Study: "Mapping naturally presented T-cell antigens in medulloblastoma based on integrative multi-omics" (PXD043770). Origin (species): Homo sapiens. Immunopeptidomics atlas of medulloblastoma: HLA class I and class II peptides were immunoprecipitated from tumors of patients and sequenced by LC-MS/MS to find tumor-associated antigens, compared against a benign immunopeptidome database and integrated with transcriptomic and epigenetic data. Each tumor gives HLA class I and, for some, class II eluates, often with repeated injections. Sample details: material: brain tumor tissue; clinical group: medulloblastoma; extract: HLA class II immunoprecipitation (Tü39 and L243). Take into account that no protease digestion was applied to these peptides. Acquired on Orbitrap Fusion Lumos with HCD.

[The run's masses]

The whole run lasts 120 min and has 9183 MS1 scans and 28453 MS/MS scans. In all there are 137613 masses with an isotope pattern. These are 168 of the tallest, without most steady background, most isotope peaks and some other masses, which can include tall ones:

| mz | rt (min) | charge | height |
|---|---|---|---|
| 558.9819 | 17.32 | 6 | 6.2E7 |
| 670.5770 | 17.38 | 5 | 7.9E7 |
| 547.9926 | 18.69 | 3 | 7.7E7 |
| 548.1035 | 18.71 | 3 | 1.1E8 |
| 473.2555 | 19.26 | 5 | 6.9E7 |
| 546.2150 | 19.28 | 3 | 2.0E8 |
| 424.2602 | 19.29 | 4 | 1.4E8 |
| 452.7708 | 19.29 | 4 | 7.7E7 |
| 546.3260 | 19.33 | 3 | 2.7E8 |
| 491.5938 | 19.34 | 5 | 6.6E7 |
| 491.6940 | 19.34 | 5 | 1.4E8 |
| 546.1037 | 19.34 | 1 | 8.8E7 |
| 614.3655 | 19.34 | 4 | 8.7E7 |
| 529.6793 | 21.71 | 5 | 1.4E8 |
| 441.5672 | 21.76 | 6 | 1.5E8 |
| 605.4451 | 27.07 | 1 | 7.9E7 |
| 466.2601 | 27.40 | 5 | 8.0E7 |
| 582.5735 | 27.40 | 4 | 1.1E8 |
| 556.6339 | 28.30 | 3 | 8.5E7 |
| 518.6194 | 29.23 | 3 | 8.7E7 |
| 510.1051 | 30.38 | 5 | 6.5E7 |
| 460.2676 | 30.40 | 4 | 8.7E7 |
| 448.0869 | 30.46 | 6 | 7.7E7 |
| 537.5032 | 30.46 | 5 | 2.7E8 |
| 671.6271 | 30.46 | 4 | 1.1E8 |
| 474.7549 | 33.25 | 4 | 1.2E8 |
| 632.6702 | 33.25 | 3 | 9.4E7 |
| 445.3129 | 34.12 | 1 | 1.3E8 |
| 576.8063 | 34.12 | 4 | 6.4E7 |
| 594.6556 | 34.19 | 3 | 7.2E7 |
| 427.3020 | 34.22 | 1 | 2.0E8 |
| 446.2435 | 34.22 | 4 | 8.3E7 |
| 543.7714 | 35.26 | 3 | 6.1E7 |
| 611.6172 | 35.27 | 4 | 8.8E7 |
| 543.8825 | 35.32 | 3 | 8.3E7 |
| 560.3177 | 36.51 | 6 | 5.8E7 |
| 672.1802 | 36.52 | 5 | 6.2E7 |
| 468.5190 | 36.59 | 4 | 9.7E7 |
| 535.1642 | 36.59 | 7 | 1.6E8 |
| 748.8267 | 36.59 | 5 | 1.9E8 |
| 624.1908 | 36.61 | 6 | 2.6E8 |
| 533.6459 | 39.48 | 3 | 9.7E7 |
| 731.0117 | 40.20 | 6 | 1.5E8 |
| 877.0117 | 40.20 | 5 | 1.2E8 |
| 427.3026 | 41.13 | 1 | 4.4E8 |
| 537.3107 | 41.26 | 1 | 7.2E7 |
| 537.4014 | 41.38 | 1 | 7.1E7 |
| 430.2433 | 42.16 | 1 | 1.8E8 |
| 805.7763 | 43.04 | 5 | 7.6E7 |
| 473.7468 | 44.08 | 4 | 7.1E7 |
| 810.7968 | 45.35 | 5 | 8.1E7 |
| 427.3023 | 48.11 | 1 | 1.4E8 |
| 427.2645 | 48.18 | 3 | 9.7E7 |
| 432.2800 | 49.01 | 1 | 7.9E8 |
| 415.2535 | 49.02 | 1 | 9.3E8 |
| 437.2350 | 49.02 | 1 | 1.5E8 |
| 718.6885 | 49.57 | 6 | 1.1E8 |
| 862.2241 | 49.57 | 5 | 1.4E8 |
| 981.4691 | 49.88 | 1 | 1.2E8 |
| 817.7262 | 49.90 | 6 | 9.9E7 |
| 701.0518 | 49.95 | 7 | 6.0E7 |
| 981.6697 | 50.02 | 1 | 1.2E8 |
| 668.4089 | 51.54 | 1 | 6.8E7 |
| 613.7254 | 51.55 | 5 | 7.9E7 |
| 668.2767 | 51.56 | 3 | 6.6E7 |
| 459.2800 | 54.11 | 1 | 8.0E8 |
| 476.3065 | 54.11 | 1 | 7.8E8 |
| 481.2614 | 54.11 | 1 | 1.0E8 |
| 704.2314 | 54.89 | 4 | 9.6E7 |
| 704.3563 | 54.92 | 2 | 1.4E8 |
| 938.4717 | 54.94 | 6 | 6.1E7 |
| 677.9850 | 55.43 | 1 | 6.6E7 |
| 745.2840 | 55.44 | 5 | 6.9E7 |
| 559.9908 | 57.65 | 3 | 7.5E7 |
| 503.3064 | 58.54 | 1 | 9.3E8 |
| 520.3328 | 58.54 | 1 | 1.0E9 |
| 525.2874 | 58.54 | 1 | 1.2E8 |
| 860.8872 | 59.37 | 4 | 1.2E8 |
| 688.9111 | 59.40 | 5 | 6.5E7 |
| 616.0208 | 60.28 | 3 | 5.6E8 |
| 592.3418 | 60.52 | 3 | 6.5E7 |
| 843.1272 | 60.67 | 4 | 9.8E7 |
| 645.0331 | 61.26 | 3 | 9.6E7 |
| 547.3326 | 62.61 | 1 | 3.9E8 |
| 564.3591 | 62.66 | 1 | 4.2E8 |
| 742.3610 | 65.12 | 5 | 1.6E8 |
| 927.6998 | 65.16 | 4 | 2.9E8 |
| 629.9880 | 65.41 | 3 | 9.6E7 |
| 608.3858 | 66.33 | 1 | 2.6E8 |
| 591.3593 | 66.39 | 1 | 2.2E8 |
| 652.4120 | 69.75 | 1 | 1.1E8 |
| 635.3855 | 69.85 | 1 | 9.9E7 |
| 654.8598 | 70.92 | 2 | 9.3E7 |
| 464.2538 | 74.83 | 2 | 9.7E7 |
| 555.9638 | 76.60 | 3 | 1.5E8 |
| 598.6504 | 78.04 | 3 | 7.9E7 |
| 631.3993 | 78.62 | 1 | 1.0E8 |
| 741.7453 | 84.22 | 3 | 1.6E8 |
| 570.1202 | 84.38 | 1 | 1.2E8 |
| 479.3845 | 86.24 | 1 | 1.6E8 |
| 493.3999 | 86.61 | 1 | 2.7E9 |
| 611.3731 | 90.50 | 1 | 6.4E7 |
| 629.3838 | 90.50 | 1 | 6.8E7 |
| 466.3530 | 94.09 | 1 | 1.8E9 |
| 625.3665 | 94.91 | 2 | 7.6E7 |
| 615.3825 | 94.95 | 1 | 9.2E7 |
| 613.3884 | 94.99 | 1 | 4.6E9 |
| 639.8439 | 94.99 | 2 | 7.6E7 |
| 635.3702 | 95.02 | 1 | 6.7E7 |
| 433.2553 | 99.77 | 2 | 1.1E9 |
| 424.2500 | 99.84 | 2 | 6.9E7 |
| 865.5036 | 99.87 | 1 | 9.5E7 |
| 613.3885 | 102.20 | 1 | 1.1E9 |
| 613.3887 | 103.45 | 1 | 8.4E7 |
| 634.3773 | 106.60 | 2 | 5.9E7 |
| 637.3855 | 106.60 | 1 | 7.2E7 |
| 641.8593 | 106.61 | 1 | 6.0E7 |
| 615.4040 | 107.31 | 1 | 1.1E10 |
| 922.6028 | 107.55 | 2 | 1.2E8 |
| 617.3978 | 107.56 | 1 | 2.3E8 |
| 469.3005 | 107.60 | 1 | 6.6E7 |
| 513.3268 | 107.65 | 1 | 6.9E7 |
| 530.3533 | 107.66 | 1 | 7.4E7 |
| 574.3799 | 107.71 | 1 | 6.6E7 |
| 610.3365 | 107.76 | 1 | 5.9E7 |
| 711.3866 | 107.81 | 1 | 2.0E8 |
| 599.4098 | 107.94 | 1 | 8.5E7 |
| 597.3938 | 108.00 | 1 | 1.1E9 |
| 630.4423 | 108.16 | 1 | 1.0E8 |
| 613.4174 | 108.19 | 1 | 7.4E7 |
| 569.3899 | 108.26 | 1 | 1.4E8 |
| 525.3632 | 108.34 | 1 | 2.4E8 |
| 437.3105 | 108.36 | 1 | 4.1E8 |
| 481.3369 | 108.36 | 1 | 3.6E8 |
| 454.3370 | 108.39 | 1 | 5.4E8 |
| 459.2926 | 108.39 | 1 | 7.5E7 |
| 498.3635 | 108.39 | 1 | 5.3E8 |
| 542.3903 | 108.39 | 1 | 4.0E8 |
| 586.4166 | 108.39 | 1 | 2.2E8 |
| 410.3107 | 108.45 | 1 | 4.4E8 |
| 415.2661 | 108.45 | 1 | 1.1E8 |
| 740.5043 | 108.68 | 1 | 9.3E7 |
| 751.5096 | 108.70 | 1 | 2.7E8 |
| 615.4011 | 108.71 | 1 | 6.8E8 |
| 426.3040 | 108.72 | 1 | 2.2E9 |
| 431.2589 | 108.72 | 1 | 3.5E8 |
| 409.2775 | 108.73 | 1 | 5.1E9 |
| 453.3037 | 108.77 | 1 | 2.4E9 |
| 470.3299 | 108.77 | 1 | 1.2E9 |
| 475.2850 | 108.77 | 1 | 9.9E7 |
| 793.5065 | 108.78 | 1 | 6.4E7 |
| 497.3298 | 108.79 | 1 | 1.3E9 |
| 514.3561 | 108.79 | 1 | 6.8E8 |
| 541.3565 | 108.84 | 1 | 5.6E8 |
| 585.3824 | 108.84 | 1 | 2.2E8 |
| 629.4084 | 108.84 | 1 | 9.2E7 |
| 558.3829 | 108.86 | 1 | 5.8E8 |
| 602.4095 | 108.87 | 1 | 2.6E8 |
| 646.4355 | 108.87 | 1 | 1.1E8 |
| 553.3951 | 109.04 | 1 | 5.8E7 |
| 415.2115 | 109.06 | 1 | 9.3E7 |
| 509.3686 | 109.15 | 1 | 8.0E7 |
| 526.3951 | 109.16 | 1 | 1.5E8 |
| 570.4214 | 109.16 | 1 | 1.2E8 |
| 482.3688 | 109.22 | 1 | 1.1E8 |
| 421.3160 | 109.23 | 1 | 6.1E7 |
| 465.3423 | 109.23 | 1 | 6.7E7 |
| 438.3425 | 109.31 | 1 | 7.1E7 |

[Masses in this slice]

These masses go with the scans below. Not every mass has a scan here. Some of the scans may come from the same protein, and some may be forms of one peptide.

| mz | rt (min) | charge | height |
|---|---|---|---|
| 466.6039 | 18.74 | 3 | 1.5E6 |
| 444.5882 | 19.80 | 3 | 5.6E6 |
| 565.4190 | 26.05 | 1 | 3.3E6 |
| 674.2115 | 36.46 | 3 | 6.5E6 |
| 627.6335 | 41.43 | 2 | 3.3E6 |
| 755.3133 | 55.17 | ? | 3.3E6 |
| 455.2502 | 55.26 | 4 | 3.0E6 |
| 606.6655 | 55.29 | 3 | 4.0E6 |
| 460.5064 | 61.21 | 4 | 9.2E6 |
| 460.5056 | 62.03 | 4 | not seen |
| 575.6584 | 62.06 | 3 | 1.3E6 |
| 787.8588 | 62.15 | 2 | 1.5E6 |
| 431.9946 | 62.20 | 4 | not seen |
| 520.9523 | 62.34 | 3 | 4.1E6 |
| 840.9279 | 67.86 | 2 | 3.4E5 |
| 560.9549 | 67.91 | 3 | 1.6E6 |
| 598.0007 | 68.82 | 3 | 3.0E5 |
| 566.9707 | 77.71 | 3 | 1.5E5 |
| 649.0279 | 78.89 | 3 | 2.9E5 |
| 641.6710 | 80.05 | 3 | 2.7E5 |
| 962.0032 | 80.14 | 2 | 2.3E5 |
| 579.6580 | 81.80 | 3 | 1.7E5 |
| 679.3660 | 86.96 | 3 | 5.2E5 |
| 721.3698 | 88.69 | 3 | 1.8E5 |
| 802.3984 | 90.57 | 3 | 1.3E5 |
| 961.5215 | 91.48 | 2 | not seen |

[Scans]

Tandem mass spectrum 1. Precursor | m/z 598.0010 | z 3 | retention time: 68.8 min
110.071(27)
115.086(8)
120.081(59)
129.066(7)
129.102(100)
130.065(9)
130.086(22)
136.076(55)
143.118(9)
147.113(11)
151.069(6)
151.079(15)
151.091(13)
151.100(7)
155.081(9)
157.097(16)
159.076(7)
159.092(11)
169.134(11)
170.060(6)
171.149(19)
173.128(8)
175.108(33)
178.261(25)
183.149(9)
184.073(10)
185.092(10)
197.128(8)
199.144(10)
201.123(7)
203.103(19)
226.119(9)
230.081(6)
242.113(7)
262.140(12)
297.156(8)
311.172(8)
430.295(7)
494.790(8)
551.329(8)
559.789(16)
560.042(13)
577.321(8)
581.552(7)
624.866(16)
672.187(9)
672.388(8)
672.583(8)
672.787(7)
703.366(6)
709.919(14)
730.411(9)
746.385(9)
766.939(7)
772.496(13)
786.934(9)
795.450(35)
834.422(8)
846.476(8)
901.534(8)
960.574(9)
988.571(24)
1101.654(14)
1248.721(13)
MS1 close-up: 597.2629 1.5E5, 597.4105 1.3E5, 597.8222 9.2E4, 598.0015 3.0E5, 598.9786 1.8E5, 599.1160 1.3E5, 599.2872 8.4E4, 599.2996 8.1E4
Assigned peaks: y1+ +K 147.113, y2+ +D 262.140, y7+ 772.496, y8+ +E 901.534, y9+ +S 988.571, y9++ 494.790, y10+ +L 1101.654, y10++ 551.329, y11+ +F 1248.721, y11++ 624.866, y13++ +GL 709.919, y14++ +N 766.939, y15++ +G 795.450, b2+ +TT 203.103, y1-H2O+ 129.102, y1-NH3+ 130.086, y15-NH3++ 786.934, b2-H2O+ 185.092, b3-H2O+ 242.113, a2+ 175.108, imm F 120.081
Top candidate: TTGNGLFLSEGLKLVDK [99%]
Source protein: Alpha-1-antitrypsin (SERPINA1, P01009)

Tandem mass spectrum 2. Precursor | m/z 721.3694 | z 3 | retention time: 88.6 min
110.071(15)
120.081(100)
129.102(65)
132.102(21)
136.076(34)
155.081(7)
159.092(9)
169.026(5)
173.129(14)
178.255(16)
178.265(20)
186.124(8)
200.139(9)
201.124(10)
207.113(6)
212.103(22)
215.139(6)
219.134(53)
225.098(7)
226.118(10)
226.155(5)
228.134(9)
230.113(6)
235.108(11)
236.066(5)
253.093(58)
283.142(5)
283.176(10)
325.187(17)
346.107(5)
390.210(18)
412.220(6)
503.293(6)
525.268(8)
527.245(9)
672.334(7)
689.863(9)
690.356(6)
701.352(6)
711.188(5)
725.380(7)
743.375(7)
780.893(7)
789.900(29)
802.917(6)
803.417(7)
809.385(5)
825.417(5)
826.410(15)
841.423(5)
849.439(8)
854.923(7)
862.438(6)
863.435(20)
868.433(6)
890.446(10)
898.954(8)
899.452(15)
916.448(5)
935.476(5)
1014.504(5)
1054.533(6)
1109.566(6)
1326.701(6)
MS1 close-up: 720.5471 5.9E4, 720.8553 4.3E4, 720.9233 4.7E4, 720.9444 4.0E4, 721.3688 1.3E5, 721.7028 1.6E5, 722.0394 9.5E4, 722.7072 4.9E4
Assigned peaks: y1+ +L 132.102, y2+ +S 219.134, b2+ +DH 253.093, b9+ 1054.533, b12++ +PNL 689.863, b13++ +A 725.380, b14++ +E 789.900, b15++ +F 863.435, b16++ +A 898.954, y2-H2O+ 201.124, b8-H2O+ 935.476, b14-H2O++ 780.893, b15-NH3++ 854.923, b16-NH3++ 890.446, a2+ 225.098, internal-NL-CO 200.139, internal-FS-CO 207.113, internal-PN 212.103, internal-IT 215.139, internal-NL 228.134, internal-FS 235.108, internal-PNL 325.187, internal-PNLAE 525.268, internal-PNLAEF 672.334, imm H 110.071, imm F 120.081, b16++ iso1 899.452
Top candidate: DHPTFNKITPNLAEFAFSL [99%]
Source protein: Alpha-1-antitrypsin (SERPINA1, P01009)

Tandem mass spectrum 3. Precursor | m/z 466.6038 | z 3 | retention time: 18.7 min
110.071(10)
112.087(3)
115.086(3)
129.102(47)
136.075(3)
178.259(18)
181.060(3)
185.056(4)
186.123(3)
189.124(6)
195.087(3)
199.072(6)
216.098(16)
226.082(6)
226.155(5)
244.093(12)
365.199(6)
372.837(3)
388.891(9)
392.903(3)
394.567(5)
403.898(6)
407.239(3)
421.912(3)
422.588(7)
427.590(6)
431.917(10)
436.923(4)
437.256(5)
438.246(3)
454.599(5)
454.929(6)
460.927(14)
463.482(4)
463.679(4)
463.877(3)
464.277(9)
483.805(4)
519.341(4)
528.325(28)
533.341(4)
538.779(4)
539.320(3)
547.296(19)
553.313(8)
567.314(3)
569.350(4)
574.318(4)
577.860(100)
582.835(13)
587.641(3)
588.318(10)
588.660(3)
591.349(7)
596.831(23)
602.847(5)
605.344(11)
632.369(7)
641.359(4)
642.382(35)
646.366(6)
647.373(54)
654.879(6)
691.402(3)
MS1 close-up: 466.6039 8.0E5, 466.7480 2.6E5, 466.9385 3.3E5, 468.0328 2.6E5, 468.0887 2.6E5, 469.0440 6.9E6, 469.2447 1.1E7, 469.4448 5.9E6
Assigned peaks: y2+ +VA 189.124, y8++ 464.277, y9++ +K 528.325, y10++ +V 577.860, y11++ +E 642.382, b2+ +NE 244.093, b10++ 605.344, b11++ +V 654.879, y10-NH3++ 569.350, b2-H2O+ 226.082, b9-NH3++ 547.296, b10-NH3++ 596.831, b11-NH3++ 646.366, a2+ 216.098, p-NH3+++ 460.927, imm R-NH3 112.087
Top candidate: NEVKRAQRQVVA [99%]
Source protein: Kininogen-1 (KNG1, P01042)

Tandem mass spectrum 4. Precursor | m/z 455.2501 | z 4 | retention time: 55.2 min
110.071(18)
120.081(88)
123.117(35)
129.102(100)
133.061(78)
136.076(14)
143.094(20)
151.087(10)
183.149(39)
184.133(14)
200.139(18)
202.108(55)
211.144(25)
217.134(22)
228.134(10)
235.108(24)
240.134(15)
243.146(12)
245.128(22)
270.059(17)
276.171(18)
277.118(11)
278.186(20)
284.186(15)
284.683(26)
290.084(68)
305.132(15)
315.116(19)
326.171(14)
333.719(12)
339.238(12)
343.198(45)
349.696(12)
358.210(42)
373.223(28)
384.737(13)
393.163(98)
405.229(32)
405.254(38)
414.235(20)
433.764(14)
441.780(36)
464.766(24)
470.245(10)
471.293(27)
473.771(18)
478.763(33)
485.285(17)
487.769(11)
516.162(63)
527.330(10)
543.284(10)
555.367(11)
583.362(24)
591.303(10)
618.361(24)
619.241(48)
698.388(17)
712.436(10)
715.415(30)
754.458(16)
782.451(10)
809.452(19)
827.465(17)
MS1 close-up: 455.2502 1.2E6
Assigned peaks: y1+ +N 133.061, y3+ +PI 343.198, y4+ +K 471.293, y5+ +F 618.361, y6+ +P 715.415, y6++ 358.210, b6+ 712.436, b7+ +D 827.465, b7++ 414.235, b8++ +F 487.769, y2-H2O+ 228.134, y3-NH3+ 326.171, y6-NH3+ 698.388, y6-NH3++ 349.696, b2-H2O+ 240.134, b7-H2O+ 809.452, b7-H2O++ 405.229, b8-H2O++ 478.763, b9-H2O++ 543.284, internal-KPI 339.238, internal-PFK 373.223, internal-PFKPI 583.362, imm F 120.081
Top candidate: EKKVNIDFEPFKPIN [99%]
Source protein: Eukaryotic peptide chain release factor subunit 1 (ETF1, P62495)

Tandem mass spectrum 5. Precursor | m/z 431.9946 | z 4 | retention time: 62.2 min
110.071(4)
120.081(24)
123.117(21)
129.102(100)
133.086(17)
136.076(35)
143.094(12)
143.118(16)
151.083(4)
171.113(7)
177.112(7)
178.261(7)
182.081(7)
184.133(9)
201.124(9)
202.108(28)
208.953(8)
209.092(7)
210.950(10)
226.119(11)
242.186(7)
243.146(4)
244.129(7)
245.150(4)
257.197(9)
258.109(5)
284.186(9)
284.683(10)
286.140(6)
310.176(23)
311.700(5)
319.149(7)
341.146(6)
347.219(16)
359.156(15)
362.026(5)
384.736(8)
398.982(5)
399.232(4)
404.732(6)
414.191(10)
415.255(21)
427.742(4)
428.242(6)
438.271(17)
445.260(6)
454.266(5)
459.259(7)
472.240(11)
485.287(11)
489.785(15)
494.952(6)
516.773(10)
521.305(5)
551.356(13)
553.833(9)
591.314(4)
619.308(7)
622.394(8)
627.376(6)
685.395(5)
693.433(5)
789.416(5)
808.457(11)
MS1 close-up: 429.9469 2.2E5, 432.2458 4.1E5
Assigned peaks: y1+ +Y 182.081, y2+ +K 310.176, y3+ +K 438.271, y4+ +L 551.356, y5+ +A 622.394, y5++ 311.700, y6+ +A 693.433, y6++ 347.219, y7+ +D 808.457, y7++ 404.732, y8++ +V 454.266, y9++ +A 489.785, y10++ +K 553.833, b2+ +DK 244.129, b3+ +D 359.156, b4+ +L 472.240, b5+ +F 619.308, b8++ +KAV 459.259, b9++ +D 516.773, y8-H2O++ 445.260, b2-H2O+ 226.119, b3-H2O+ 341.146, a5+ 591.314, p-NH3++++ 427.742, internal-AV-CO 143.118, internal-AV 171.113, internal-LK 242.186, internal-KK 257.197, internal-DAA 258.109, internal-AVD 286.140, imm F 120.081, imm Y 136.076
Top candidate: DKDLFKAVDAALKKY [99%]
Source protein: Kininogen-1 (KNG1, P01042)

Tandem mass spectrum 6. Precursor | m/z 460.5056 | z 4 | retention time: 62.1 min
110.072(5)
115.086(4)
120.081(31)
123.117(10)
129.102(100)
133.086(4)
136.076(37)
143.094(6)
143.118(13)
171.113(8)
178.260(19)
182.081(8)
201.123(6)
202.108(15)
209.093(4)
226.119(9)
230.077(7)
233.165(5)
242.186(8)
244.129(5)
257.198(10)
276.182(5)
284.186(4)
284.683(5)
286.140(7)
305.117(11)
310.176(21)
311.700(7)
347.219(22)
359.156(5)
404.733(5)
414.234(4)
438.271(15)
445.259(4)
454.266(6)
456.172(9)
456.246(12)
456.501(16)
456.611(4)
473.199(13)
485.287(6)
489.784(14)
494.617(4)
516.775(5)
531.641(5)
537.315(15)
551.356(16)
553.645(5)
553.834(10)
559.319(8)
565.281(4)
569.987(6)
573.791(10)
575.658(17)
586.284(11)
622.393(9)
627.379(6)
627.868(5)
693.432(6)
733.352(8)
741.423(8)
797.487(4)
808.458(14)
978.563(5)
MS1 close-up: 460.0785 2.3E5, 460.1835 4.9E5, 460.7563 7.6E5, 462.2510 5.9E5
Relative to scan 5, the neutral mass is about 114.04 Da heavier. Shared peaks include that scan's y5++, y6+, y6++, y7+, y7++, y8++, y9++ and y10++. Shifted by that mass, divided by the ion's charge: that scan's b3+ to 473.199 (b4+ here), b4+ to 586.284 (b5+ here), b5+ to 733.352 (b6+ here), b9++ to 573.791 (b10++ here).
Assigned peaks: y1+ +Y 182.081, y2+ +K 310.176, y3+ +K 438.271, y4+ +L 551.356, y4++ 276.182, y5+ +A 622.393, y5++ 311.700, y6+ +A 693.432, y6++ 347.219, y7+ +D 808.458, y7++ 404.733, y8++ +V 454.266, y9+ +A 978.563, y9++ 489.784, y10++ +K 553.834, y13++ +DLF 741.423, y13+++ 494.617, y14+++ +K 537.315, y15+++ +D 575.658, b2+ +ND 230.077, b4+ +KD 473.199, b5+ +L 586.284, b6+ +F 733.352, b10++ 573.791, y8-H2O++ 445.259, b4-NH3+ 456.172, b10-NH3++ 565.281, p-NH3++++ 456.246, internal-AV-CO 143.118, internal-AV 171.113, internal-LK 242.186, internal-DK 244.129, internal-KK 257.198, internal-AVD 286.140, internal-DKD 359.156, internal-KAVD 414.234, imm F 120.081, imm Y 136.076, p-NH3++++ iso1 456.501
Top candidate: NDKDLFKAVDAALKKY [99%]
Source protein: Kininogen-1 (KNG1, P01042)

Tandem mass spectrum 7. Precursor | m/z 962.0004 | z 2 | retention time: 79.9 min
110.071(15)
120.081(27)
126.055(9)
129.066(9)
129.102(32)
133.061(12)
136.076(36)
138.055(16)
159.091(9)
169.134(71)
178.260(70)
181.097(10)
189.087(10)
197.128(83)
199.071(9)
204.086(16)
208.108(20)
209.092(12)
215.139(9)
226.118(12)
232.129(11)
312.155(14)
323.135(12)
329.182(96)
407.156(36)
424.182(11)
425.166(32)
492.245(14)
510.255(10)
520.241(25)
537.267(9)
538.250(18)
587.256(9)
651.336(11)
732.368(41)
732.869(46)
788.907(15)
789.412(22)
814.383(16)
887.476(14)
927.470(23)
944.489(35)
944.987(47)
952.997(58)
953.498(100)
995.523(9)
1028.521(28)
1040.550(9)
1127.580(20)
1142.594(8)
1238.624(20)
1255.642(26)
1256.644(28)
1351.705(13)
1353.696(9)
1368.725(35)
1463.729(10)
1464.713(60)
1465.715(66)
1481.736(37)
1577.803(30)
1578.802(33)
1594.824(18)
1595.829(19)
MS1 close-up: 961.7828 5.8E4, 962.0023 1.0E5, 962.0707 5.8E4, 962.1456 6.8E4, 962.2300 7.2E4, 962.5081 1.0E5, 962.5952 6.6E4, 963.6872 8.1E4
Assigned peaks: y1+ +N 133.061, y2+ +V 232.129, y3+ +P 329.182, y8+ 1028.521, y9+ +V 1127.580, y10+ +Q 1255.642, y11+ +I 1368.725, b2+ +QP 226.118, b12+ 1481.736, b13+ +I 1594.824, y3-NH3+ 312.155, y10-NH3+ 1238.624, y11-NH3+ 1351.705, b2-H2O+ 208.108, b2-NH3+ 209.092, b3-H2O+ 323.135, b4-H2O+ 424.182, b4-NH3+ 425.166, b5-H2O+ 537.267, b5-NH3+ 538.250, b6-NH3+ 651.336, b12-H2O+ 1463.729, b12-NH3+ 1464.713, b12-H2O++ 732.368, b13-NH3+ 1577.803, b13-H2O++ 788.907, p-H2O++ 952.997, internal-PV-CO 169.134, internal-PV 197.128, internal-TI 215.139, internal-WRED 587.256, imm W 159.091, b12-H2O++ iso1 732.869, b13-H2O++ iso1 789.412, p-H2O++ iso1 953.498, y10+ iso1 1256.644, b12-NH3+ iso1 1465.715, b13-NH3+ iso1 1578.802, b13+ iso1 1595.829
Top candidate: QPDTIIQVWREDIPVN [99%]
Source protein: Beta-hexosaminidase subunit alpha (HEXA, P06865)

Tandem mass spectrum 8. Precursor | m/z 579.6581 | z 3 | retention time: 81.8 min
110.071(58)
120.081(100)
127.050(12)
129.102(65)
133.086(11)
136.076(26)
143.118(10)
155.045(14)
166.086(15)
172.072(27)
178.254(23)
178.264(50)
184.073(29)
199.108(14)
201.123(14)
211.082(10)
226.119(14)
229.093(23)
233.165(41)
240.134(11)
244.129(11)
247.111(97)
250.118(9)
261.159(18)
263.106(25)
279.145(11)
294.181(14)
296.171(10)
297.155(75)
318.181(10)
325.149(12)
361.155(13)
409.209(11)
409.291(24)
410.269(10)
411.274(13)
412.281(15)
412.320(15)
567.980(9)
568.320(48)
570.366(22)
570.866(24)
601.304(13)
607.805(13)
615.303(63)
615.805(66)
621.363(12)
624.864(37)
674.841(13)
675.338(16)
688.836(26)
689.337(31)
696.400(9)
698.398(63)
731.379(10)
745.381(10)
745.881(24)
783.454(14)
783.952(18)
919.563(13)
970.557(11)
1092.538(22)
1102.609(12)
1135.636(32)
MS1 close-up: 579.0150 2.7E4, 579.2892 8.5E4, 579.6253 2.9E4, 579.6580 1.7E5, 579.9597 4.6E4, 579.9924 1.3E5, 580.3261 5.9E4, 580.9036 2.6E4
Assigned peaks: y1+ +F 166.086, y2+ +K 294.181, y3+ +D 409.209, y5+ +LV 621.363, y8+ +GLK 919.563, y10+ +SE 1135.636, y10++ 568.320, y11++ +L 624.864, y12++ +F 698.398, y14++ +GL 783.454, b2+ +GN 172.072, b3+ +G 229.093, b2-NH3+ 155.045, b3-H2O+ 211.082, b4-NH3+ 325.149, internal-GLF 318.181, imm F 120.081, y14++ iso1 783.952
Top candidate: GNGLFLSEGLKLVDKF [99%]
Source protein: Alpha-1-antitrypsin (SERPINA1, P01009)

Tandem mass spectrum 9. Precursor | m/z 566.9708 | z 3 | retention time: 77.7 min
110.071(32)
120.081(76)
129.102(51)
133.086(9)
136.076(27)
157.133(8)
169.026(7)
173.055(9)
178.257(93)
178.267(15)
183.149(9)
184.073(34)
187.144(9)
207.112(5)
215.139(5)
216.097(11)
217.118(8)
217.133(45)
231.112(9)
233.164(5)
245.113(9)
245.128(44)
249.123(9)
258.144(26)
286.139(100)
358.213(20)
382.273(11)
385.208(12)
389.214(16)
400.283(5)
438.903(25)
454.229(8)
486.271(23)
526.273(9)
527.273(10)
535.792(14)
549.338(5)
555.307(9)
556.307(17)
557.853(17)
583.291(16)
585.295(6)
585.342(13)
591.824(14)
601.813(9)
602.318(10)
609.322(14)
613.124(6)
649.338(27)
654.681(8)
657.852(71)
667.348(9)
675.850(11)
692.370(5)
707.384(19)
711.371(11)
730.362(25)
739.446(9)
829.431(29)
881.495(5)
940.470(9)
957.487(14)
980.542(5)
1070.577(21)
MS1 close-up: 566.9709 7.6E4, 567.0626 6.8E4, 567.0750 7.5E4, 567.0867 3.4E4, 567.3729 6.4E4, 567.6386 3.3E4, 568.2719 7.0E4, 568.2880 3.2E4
Assigned peaks: y4+ 389.214, y5+ +H 526.273, y6+ +G 583.291, y7+ +F 730.362, y8+ +V 829.431, y9+ +Q 957.487, y10+ +L 1070.577, y10++ 535.792, y11++ +F 609.322, y12++ +P 657.852, y13++ +V 707.384, b2+ +DG 173.055, b3+ +I 286.139, b4+ +V 385.208, y9-NH3+ 940.470, y10-NH3++ 527.273, y12-NH3++ 649.338, b13-NH3++ 675.850, a3+ 258.144, internal-PF-CO 217.133, internal-PF 245.128, internal-PFL 358.213, internal-PFLQ 486.271, internal-PFLQV 585.342, imm H 110.071, imm F 120.081
Top candidate: DGIVPFLQVFGHGKAN [99%]
Source protein: Solute carrier family 12 member 7 (SLC12A7, Q9Y666) (or a close relative)

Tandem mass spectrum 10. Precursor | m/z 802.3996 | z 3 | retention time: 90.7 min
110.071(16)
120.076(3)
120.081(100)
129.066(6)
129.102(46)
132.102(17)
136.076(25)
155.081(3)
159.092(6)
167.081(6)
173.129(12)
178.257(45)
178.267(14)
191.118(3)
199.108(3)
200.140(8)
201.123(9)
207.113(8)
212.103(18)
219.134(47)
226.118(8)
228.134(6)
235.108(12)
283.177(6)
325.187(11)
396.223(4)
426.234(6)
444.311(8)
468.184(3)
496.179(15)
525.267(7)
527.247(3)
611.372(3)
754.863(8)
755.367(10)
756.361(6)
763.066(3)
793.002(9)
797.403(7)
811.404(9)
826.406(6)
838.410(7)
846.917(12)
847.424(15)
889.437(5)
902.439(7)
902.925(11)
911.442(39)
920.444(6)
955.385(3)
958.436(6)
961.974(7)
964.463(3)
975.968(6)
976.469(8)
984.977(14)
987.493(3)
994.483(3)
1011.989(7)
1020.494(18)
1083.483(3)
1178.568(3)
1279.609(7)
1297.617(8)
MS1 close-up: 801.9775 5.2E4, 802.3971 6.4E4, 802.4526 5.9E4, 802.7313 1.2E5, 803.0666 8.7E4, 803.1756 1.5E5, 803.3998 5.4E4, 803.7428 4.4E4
Compared with scan 2, the neutral mass is about 243.09 Da heavier. The peaks in common include that scan's y1+ and y2+. Shifted by that mass, divided by the ion's charge: that scan's b2+ to 496.179 (b4+ here), b9+ to 1297.617 (b11+ here), b12++ to 811.404 (b14++ here), b13++ to 846.917 (b15++ here), b14++ to 911.442 (b16++ here).
Assigned peaks: y1+ +L 132.102, y2+ +S 219.134, b4+ 496.179, b8+ 955.385, b9+ +K 1083.483, b11+ +IT 1297.617, b13++ +PN 754.863, b14++ +L 811.404, b15++ +A 846.917, b16++ +E 911.442, b17++ +F 984.977, b18++ +A 1020.494, y2-H2O+ 201.123, y9-NH3+ 994.483, b10-H2O+ 1178.568, b11-H2O+ 1279.609, b15-NH3++ 838.410, b16-H2O++ 902.439, b16-NH3++ 902.925, b17-H2O++ 975.968, b17-NH3++ 976.469, b18-NH3++ 1011.989, a4+ 468.184, internal-PT 199.108, internal-NL-CO 200.140, internal-FS-CO 207.113, internal-PN 212.103, internal-NL 228.134, internal-FS 235.108, internal-PNL 325.187, internal-PNLA 396.223, internal-ITPN 426.234, internal-PNLAE 525.267, imm H 110.071, imm F 120.081, b13++ iso1 755.367, b15++ iso1 847.424
Top candidate: DQDHPTFNKITPNLAEFAFSL [99%]
Source protein: Alpha-1-antitrypsin (SERPINA1, P01009)

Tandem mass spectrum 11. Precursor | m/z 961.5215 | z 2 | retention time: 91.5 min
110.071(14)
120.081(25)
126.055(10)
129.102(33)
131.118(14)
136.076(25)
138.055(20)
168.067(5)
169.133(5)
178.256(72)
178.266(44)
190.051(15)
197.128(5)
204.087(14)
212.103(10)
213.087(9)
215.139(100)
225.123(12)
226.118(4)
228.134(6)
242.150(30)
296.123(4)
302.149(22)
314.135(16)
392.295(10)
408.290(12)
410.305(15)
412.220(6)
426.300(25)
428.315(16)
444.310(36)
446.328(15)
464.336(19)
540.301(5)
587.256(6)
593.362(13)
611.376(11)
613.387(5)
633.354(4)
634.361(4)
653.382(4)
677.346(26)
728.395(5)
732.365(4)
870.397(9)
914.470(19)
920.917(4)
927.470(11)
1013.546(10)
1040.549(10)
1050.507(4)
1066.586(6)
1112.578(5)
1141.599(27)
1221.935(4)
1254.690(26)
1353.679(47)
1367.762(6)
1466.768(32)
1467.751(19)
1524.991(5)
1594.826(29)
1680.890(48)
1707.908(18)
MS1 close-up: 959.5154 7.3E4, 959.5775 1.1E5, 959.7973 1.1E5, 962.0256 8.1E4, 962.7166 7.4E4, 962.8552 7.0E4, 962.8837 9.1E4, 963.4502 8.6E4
Assigned peaks: y2+ +PV 215.139, y6+ 728.395, y7+ +W 914.470, y8+ +V 1013.546, y9+ +Q 1141.599, y10+ +I 1254.690, y11+ +I 1367.762, y14+ +PDT 1680.890, b2+ +IQ 242.150, b13+ 1594.826, b14+ +I 1707.908, y2-H2O+ 197.128, b2-NH3+ 225.123, internal-PDT-H2O 296.123, internal-PDT 314.135, internal-PDTII 540.301, internal-WRED 587.256
Top candidate: IQPDTIIQVWREDIPV [99%]
Source protein: Beta-hexosaminidase subunit alpha (HEXA, P06865)

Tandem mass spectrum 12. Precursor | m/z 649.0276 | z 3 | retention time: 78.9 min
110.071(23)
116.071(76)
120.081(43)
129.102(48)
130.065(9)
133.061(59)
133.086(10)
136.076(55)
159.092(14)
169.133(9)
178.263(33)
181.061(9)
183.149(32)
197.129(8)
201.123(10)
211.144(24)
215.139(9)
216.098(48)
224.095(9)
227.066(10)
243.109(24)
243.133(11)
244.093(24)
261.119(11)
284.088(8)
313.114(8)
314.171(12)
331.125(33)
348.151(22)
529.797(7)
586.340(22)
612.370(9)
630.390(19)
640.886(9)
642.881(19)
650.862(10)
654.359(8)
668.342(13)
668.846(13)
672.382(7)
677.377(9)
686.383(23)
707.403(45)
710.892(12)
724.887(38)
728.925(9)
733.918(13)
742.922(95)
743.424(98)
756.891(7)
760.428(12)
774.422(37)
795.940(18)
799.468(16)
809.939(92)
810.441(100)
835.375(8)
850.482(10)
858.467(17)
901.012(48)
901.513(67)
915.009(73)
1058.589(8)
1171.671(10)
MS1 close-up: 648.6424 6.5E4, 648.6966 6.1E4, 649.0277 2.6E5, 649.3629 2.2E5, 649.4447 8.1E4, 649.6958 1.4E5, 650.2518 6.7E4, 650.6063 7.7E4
Assigned peaks: y1+ +N 133.061, y2+ +Q 261.119, y3+ +S 348.151, b2+ +LP 211.144, b9+ 1058.589, b9++ 529.797, b10+ +I 1171.671, b10++ 586.340, b11++ +L 642.881, b12++ +E 707.403, b13++ +A 742.922, b14++ +I 799.468, y2-H2O+ 243.109, y2-NH3+ 244.093, y3-NH3+ 331.125, b13-H2O++ 733.918, a2+ 183.149, internal-LEA 314.171, imm F 120.081, b13++ iso1 743.424
Top candidate: LPVKKFESEILEAISQN [99%]
Source protein: ATP-dependent RNA helicase A (DHX9, Q08211)

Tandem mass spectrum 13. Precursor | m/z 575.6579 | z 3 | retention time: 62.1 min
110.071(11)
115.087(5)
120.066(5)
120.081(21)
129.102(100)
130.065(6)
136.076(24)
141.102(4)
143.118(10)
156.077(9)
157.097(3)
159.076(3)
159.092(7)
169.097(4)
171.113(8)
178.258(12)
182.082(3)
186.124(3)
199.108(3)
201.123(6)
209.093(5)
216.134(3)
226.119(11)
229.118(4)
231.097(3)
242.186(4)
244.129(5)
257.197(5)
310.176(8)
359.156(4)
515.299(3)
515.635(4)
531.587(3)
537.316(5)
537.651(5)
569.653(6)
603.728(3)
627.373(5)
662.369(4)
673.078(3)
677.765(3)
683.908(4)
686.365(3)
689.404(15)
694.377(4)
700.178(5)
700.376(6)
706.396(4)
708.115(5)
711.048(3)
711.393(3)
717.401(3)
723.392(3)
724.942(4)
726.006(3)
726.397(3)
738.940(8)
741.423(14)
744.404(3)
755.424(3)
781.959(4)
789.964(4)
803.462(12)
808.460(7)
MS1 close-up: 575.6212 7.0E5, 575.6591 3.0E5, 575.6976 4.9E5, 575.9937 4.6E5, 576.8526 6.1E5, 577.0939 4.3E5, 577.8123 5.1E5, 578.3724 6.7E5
The same neutral mass as scan 5, in a different charge state and at about the same time. The peaks in common include scan 5's b2+, b3+, y1+, y2+ and y7+.
Assigned peaks: y1+ +Y 182.082, y2+ +K 310.176, y7+ 808.460, y11++ 627.373, y12++ +L 683.908, y13++ +D 741.423, y14+++ +K 537.316, b2+ +DK 244.129, b3+ +D 359.156, b2-H2O+ 226.119, a2+ 216.134, p-H2O+++ 569.653, imm F 120.081, imm Y 136.076, y14+++ iso1 537.651
Top candidate: DKDLFKAVDAALKKY [90%]
Source protein: Kininogen-1 (KNG1, P01042)

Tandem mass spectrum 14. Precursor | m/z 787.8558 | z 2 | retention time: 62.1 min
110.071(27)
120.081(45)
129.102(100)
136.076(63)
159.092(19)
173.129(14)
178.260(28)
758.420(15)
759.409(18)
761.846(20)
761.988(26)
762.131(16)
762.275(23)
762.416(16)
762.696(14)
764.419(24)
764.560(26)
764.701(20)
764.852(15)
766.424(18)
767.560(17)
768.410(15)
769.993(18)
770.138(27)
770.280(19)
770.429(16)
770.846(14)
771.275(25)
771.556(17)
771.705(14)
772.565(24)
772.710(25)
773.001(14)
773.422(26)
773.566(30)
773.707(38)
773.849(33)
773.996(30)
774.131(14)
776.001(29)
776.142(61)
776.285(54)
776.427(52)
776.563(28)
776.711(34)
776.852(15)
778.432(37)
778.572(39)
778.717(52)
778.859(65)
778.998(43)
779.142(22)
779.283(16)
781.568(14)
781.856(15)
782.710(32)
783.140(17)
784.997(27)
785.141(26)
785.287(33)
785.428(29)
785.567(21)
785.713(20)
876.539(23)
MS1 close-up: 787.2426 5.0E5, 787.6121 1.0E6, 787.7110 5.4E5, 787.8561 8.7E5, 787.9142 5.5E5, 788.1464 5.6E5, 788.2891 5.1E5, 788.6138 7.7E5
Assigned peaks: -
Top candidate: no peptide assigned

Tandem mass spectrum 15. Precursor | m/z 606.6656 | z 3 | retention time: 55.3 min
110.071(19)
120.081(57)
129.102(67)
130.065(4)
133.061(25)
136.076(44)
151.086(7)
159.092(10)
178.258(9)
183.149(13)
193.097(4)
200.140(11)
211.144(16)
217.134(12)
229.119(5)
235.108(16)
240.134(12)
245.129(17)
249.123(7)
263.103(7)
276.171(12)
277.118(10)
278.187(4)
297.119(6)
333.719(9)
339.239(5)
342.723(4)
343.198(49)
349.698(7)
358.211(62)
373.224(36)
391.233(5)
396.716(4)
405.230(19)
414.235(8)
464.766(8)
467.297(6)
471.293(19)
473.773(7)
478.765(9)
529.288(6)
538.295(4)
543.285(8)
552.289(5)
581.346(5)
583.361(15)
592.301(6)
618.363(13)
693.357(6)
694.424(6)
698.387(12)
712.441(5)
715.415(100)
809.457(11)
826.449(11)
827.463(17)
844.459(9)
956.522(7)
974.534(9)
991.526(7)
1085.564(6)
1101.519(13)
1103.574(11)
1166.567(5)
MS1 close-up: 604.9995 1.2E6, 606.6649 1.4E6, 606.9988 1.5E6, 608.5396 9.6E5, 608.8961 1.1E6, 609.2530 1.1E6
Same neutral mass as scan 4, at another charge and at about the same time. The peaks in common include scan 4's b7+, b7++, y1+, y3+, y4+, y5+, y6+ and y6++.
Assigned peaks: y1+ +N 133.061, y3+ +PI 343.198, y4+ +K 471.293, y5+ +F 618.363, y6+ +P 715.415, y6++ 358.211, y7+ +E 844.459, y8+ +F 991.526, b6+ 712.441, b7+ +D 827.463, b7++ 414.235, b8+ +F 974.534, b9+ +E 1103.574, b9++ 552.289, y2-NH3+ 229.119, y6-NH3+ 698.387, y6-NH3++ 349.698, y7-H2O+ 826.449, b2-H2O+ 240.134, b4-H2O+ 467.297, b5-H2O+ 581.346, b6-H2O+ 694.424, b7-H2O+ 809.457, b7-H2O++ 405.230, b8-H2O+ 956.522, b8-H2O++ 478.765, b9-H2O+ 1085.564, b9-H2O++ 543.285, b10-NH3++ 592.301, internal-PI-CO 183.149, internal-PI 211.144, internal-PF-CO 217.134, internal-DF-CO 235.108, internal-PF 245.129, internal-FE-CO 249.123, internal-DF 263.103, internal-FK 276.171, internal-FE 277.118, internal-KPI 339.239, internal-PFK 373.224, internal-PFKPI 583.361, imm F 120.081
Top candidate: EKKVNIDFEPFKPIN [99%]
Source protein: Eukaryotic peptide chain release factor subunit 1 (ETF1, P62495)

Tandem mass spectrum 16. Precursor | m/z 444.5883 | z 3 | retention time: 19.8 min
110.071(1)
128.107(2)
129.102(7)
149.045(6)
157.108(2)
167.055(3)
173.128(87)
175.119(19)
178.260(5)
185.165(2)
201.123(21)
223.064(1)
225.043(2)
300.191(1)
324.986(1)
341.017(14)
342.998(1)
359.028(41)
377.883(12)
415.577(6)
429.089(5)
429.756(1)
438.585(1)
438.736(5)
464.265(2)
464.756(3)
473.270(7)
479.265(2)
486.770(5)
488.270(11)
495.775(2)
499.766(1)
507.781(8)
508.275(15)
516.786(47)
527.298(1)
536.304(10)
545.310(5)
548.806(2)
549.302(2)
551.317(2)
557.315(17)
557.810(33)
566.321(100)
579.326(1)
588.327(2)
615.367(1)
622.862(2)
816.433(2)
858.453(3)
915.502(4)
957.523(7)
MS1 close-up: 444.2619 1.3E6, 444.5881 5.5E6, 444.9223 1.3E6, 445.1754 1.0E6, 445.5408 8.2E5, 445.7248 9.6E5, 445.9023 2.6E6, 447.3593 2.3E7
Assigned peaks: y1+ +R 175.119, y5+ 615.367, y7++ +SR 429.756, y8++ +S 473.270, y9++ +S 516.786, y10++ +V 566.321, y10+++ 377.883, y11++ +I 622.862, y11+++ 415.577, b2+ +SI 201.123, b3+ +V 300.191, b11++ 579.326, y1-H2O+ 157.108, y8-H2O++ 464.265, y8-NH3++ 464.756, y9-H2O++ 507.781, y9-NH3++ 508.275, y10-H2O++ 557.315, y10-NH3++ 557.810, a2+ 173.128, p-H2O+++ 438.585
Top candidate: SIVSSSRGQVRR [98%]
Source protein: Complement C1q subcomponent subunit A (C1QA, P02745)

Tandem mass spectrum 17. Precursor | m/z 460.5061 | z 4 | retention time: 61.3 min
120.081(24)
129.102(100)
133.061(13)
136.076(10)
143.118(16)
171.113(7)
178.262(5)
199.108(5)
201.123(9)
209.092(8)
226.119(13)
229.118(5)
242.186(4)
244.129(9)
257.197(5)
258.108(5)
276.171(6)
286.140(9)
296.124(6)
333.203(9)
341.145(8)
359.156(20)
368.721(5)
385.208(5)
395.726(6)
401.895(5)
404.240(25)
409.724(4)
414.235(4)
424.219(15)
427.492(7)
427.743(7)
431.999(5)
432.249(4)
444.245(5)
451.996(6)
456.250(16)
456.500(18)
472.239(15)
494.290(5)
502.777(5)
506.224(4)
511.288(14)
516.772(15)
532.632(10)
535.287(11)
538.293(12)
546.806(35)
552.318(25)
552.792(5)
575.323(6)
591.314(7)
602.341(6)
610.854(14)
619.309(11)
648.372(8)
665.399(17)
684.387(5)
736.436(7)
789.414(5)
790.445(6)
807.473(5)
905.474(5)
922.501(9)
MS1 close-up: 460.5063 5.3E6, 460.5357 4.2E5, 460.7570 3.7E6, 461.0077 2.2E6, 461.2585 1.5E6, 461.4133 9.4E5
Against scan 13, this peptide measures about 114.04 Da heavier. The peaks in common include that scan's b2+ and b3+. Moved by the same mass, divided by the ion's charge: that scan's y1+ to 296.124 (y2+ here), y2+ to 424.219 (y3+ here), y7+ to 922.501 (y8+ here), y11++ to 684.387 (y12++ here).
Assigned peaks: y1+ +N 133.061, y2+ +Y 296.124, y3+ +K 424.219, y4+ +K 552.318, y5+ +L 665.399, y5++ 333.203, y6+ +A 736.436, y6++ 368.721, y7+ +A 807.473, y7++ 404.240, y8+ +D 922.501, y9++ +V 511.288, y10++ +A 546.806, y11++ +K 610.854, y12++ +F 684.387, y13+++ +L 494.290, y14+++ +D 532.632, b2+ +DK 244.129, b3+ +D 359.156, b4+ +L 472.239, b5+ +F 619.309, b7++ +KA 409.724, b9++ +VD 516.772, y4-NH3+ 535.287, y5-NH3+ 648.372, y7-NH3+ 790.445, y7-NH3++ 395.726, y8-NH3+ 905.474, y9-NH3++ 502.777, y10-NH3++ 538.293, y11-NH3++ 602.341, b2-H2O+ 226.119, b3-H2O+ 341.145, a4+ 444.245, a5+ 591.314, p-NH3++++ 456.250, internal-AV-CO 143.118, internal-AV 171.113, internal-DL-CO 201.123, internal-DL 229.118, internal-LK 242.186, internal-KK 257.197, internal-DAA 258.108, internal-FK 276.171, internal-AVD 286.140, internal-KAVD 414.235, imm F 120.081, imm Y 136.076, p-NH3++++ iso1 456.500
Top candidate: DKDLFKAVDAALKKYN [98%]
Source protein: Kininogen-1 (KNG1, P01042)

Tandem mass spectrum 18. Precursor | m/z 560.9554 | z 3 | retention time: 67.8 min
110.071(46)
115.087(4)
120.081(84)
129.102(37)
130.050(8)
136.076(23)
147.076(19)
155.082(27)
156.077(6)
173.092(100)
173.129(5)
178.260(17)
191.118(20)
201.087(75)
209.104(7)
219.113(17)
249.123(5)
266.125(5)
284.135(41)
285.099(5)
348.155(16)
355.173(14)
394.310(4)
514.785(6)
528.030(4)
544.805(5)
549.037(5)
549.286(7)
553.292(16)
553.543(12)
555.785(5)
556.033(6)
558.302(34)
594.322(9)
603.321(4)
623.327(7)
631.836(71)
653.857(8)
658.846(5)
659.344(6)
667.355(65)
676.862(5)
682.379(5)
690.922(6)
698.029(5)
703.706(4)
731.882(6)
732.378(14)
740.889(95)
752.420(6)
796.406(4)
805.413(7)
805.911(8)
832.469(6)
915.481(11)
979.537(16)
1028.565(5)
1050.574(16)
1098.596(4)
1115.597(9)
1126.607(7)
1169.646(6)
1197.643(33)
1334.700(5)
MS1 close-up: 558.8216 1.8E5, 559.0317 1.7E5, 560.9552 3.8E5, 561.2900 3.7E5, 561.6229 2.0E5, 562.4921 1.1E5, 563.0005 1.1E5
Assigned peaks: y1+ +Q 147.076, y2+ +H 284.135, y3+ +A 355.173, y6+ +RQL 752.420, y7+ +Y 915.481, y8+ +L 1028.565, y8++ 514.785, y9+ +S 1115.597, y9++ 558.302, y10++ +F 631.836, y11++ +A 667.355, y12++ +F 740.889, y13++ +E 805.413, b2+ +AE 201.087, b3+ +F 348.155, y1-NH3+ 130.050, y2-H2O+ 266.125, y10-NH3++ 623.327, y11-NH3++ 658.846, y12-H2O++ 731.882, y12-NH3++ 732.378, y13-H2O++ 796.406, a2+ 173.092, internal-FA-CO 191.118, internal-AH 209.104, internal-FA 219.113, imm H 110.071, imm F 120.081, imm Y 136.076, y11-NH3++ iso1 659.344, y13++ iso1 805.911
Top candidate: AEFAFSLYRQLAHQ [99%]
Source protein: Alpha-1-antitrypsin (SERPINA1, P01009)

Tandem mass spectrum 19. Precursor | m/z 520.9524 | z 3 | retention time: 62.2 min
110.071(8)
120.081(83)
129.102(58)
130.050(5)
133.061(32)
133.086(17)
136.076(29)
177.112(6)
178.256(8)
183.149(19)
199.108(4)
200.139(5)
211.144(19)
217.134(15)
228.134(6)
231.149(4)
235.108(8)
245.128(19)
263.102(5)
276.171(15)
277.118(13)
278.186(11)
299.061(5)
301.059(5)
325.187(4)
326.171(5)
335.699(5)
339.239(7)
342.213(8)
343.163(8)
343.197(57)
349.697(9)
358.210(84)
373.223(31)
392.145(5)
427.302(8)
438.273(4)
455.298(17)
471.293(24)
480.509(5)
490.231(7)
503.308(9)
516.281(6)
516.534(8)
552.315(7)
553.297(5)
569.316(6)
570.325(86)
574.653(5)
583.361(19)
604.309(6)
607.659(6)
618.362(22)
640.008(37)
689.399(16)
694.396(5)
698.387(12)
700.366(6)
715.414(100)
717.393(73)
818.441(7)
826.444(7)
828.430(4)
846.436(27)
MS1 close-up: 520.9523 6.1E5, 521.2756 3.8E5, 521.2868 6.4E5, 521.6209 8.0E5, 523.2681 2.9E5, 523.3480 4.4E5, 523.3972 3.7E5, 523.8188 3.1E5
Against scan 4, the neutral mass is about 257.14 Da lighter. The peaks in common include scan 4's y1+, y3+, y4+, y5+, y6+ and y6++. Shifted by that mass: that scan's b6+ to 455.298 (b4+ here), b7+ to 570.325 (b5+ here).
Assigned peaks: y1+ +N 133.061, y3+ +PI 343.197, y4+ +K 471.293, y5+ +F 618.362, y6+ +P 715.414, y6++ 358.210, b3+ +KVN 342.213, b4+ +I 455.298, b5+ +D 570.325, b6+ +F 717.393, b7+ +E 846.436, y2-H2O+ 228.134, y3-NH3+ 326.171, y6-NH3+ 698.387, y6-NH3++ 349.697, y7-H2O+ 826.444, b2-NH3+ 211.144, b3-NH3+ 325.187, b4-NH3+ 438.273, b5-H2O+ 552.315, b5-NH3+ 553.297, b6-NH3+ 700.366, b7-H2O+ 828.430, a4+ 427.302, a6+ 689.399, a7+ 818.441, internal-PF-CO 217.134, internal-DF-CO 235.108, internal-PF 245.128, internal-DF 263.102, internal-FK 276.171, internal-FE 277.118, internal-KPI 339.239, internal-NID 343.163, internal-PFK 373.223, internal-DFE 392.145, internal-NIDF 490.231, internal-PFKPI 583.361, imm F 120.081
Top candidate: KVNIDFEPFKPIN [99%]
Source protein: Eukaryotic peptide chain release factor subunit 1 (ETF1, P62495)

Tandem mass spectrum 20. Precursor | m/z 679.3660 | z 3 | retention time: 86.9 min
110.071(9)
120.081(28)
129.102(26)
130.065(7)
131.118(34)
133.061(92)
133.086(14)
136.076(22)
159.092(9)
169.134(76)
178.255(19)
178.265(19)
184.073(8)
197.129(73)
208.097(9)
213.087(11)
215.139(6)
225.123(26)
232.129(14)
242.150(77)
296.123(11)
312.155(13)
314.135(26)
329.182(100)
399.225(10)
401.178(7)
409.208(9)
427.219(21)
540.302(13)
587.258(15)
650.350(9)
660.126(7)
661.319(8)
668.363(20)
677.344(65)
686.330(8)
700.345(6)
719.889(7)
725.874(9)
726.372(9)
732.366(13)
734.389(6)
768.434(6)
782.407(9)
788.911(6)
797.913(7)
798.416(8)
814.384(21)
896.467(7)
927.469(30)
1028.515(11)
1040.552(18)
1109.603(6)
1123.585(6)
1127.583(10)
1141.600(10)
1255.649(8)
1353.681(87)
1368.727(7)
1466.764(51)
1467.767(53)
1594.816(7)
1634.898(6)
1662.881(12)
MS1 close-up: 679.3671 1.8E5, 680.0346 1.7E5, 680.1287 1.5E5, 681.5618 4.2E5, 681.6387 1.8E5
Against scan 7, the neutral mass is about 113.09 Da heavier. Shared peaks include scan 7's y1+, y2+, y3+, y8+, y9+, y10+ and y11+. Shifted by that mass: that scan's b12+ to 1594.816 (b13+ here).
Assigned peaks: y1+ +N 133.061, y2+ +V 232.129, y3+ +P 329.182, y6+ +EDI 686.330, y8+ +WR 1028.515, y9+ +V 1127.583, y10+ +Q 1255.649, y11+ +I 1368.727, b2+ +IQ 242.150, b6+ 668.363, b13+ 1594.816, b13++ 797.913, y3-NH3+ 312.155, b2-NH3+ 225.123, b6-H2O+ 650.350, b13-H2O++ 788.911, internal-PDT-H2O 296.123, internal-PDT 314.135, internal-RED 401.178, internal-PDTI 427.219, internal-PDTII 540.302, internal-WRED 587.258, imm W 159.092, b13++ iso1 798.416
Top candidate: IQPDTIIQVWREDIPVN [99%]
Source protein: Beta-hexosaminidase subunit alpha (HEXA, P06865)

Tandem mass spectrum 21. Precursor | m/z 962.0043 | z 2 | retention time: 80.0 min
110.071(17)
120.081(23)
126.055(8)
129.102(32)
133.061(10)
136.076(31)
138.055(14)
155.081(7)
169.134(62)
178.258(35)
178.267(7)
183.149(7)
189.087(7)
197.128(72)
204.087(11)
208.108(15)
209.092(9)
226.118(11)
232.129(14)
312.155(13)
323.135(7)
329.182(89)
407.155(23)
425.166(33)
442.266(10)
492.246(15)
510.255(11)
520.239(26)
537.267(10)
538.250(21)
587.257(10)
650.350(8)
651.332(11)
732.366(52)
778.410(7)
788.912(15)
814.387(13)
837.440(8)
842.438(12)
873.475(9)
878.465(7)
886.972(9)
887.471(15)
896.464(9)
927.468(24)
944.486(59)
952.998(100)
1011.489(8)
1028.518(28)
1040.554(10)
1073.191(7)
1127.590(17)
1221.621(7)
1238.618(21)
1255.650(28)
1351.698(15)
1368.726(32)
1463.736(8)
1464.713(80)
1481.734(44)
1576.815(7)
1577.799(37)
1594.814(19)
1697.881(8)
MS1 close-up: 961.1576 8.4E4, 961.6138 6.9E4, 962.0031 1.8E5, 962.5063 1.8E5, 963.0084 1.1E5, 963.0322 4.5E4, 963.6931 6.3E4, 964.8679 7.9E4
Same precursor as scan 7 and at about the same time. The peaks in common include that scan's b13+, y1+, y2+, y3+, y8+, y9+, y10+ and y11+.
Assigned peaks: y1+ +N 133.061, y2+ +V 232.129, y3+ +P 329.182, y4+ +I 442.266, y7+ +RED 842.438, y8+ +W 1028.518, y9+ +V 1127.590, y10+ +Q 1255.650, y11+ +I 1368.726, y14+ +DTI 1697.881, b2+ +QP 226.118, b12+ 1481.734, b13+ +I 1594.814, y3-NH3+ 312.155, y8-NH3+ 1011.489, y10-NH3+ 1238.618, y11-NH3+ 1351.698, b2-H2O+ 208.108, b2-NH3+ 209.092, b3-H2O+ 323.135, b4-NH3+ 425.166, b5-H2O+ 537.267, b5-NH3+ 538.250, b6-H2O+ 650.350, b6-NH3+ 651.332, b7-H2O+ 778.410, b8-NH3+ 878.465, b12-H2O+ 1463.736, b12-NH3+ 1464.713, b12-H2O++ 732.366, b13-H2O+ 1576.815, b13-NH3+ 1577.799, b13-H2O++ 788.912, b14-H2O++ 837.440, b15-H2O++ 886.972, b15-NH3++ 887.471, p-H2O++ 952.998, internal-PV-CO 169.134, internal-PV 197.128, internal-WRED 587.257
Top candidate: QPDTIIQVWREDIPVN [99%]
Source protein: Beta-hexosaminidase subunit alpha (HEXA, P06865)

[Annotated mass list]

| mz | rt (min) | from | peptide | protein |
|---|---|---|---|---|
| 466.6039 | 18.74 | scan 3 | NEVKRAQRQVVA | KNG1 |
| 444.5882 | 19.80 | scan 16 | SIVSSSRGQVRR | C1QA |
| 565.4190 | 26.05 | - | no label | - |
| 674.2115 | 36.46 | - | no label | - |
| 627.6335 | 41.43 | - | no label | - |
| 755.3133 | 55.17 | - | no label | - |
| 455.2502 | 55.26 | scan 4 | EKKVNIDFEPFKPIN | ETF1 |
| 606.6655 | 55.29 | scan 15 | EKKVNIDFEPFKPIN | ETF1 |
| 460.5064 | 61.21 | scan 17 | DKDLFKAVDAALKKYN | KNG1 |
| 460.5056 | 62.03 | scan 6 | NDKDLFKAVDAALKKY | KNG1 |
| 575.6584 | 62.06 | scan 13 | DKDLFKAVDAALKKY | KNG1 |
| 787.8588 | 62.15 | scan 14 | no label | - |
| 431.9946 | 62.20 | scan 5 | DKDLFKAVDAALKKY | KNG1 |
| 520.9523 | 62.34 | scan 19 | KVNIDFEPFKPIN | ETF1 |
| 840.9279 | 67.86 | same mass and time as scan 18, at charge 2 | AEFAFSLYRQLAHQ | SERPINA1 |
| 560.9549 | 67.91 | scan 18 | AEFAFSLYRQLAHQ | SERPINA1 |
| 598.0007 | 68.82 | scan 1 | TTGNGLFLSEGLKLVDK | SERPINA1 |
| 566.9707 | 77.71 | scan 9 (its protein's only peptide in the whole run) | DGIVPFLQVFGHGKAN | SLC12A7 (or a close relative) (rests on one peptide) |
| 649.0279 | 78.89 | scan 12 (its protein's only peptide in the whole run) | LPVKKFESEILEAISQN | DHX9 (rests on one peptide) |
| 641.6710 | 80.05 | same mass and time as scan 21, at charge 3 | QPDTIIQVWREDIPVN | HEXA |
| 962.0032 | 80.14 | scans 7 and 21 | QPDTIIQVWREDIPVN | HEXA |
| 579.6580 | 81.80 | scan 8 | GNGLFLSEGLKLVDKF | SERPINA1 |
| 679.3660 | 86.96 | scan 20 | IQPDTIIQVWREDIPVN | HEXA |
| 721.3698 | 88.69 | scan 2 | DHPTFNKITPNLAEFAFSL | SERPINA1 |
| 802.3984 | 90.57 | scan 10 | DQDHPTFNKITPNLAEFAFSL | SERPINA1 |
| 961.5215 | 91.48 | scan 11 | IQPDTIIQVWREDIPV | HEXA |

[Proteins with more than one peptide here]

- Scans 1, 2, 8, 10 and 18: 5 peptides of Alpha-1-antitrypsin (SERPINA1, P01009). These scans cover residues 41-68 and 137-154 of its 418 residues.
- Scans 3, 5, 6, 13 and 17: 4 peptides of Kininogen-1 (KNG1, P01042). These scans cover residues 29-45 and 180-191 of its 644 residues.
- Scans 4, 15 and 19: 2 peptides of Eukaryotic peptide chain release factor subunit 1 (ETF1, P62495). These scans cover residues 107-121 of its 437 residues.
- Scans 7, 11, 20 and 21: 3 peptides of Beta-hexosaminidase subunit alpha (HEXA, P06865). These scans cover residues 383-399 of its 529 residues.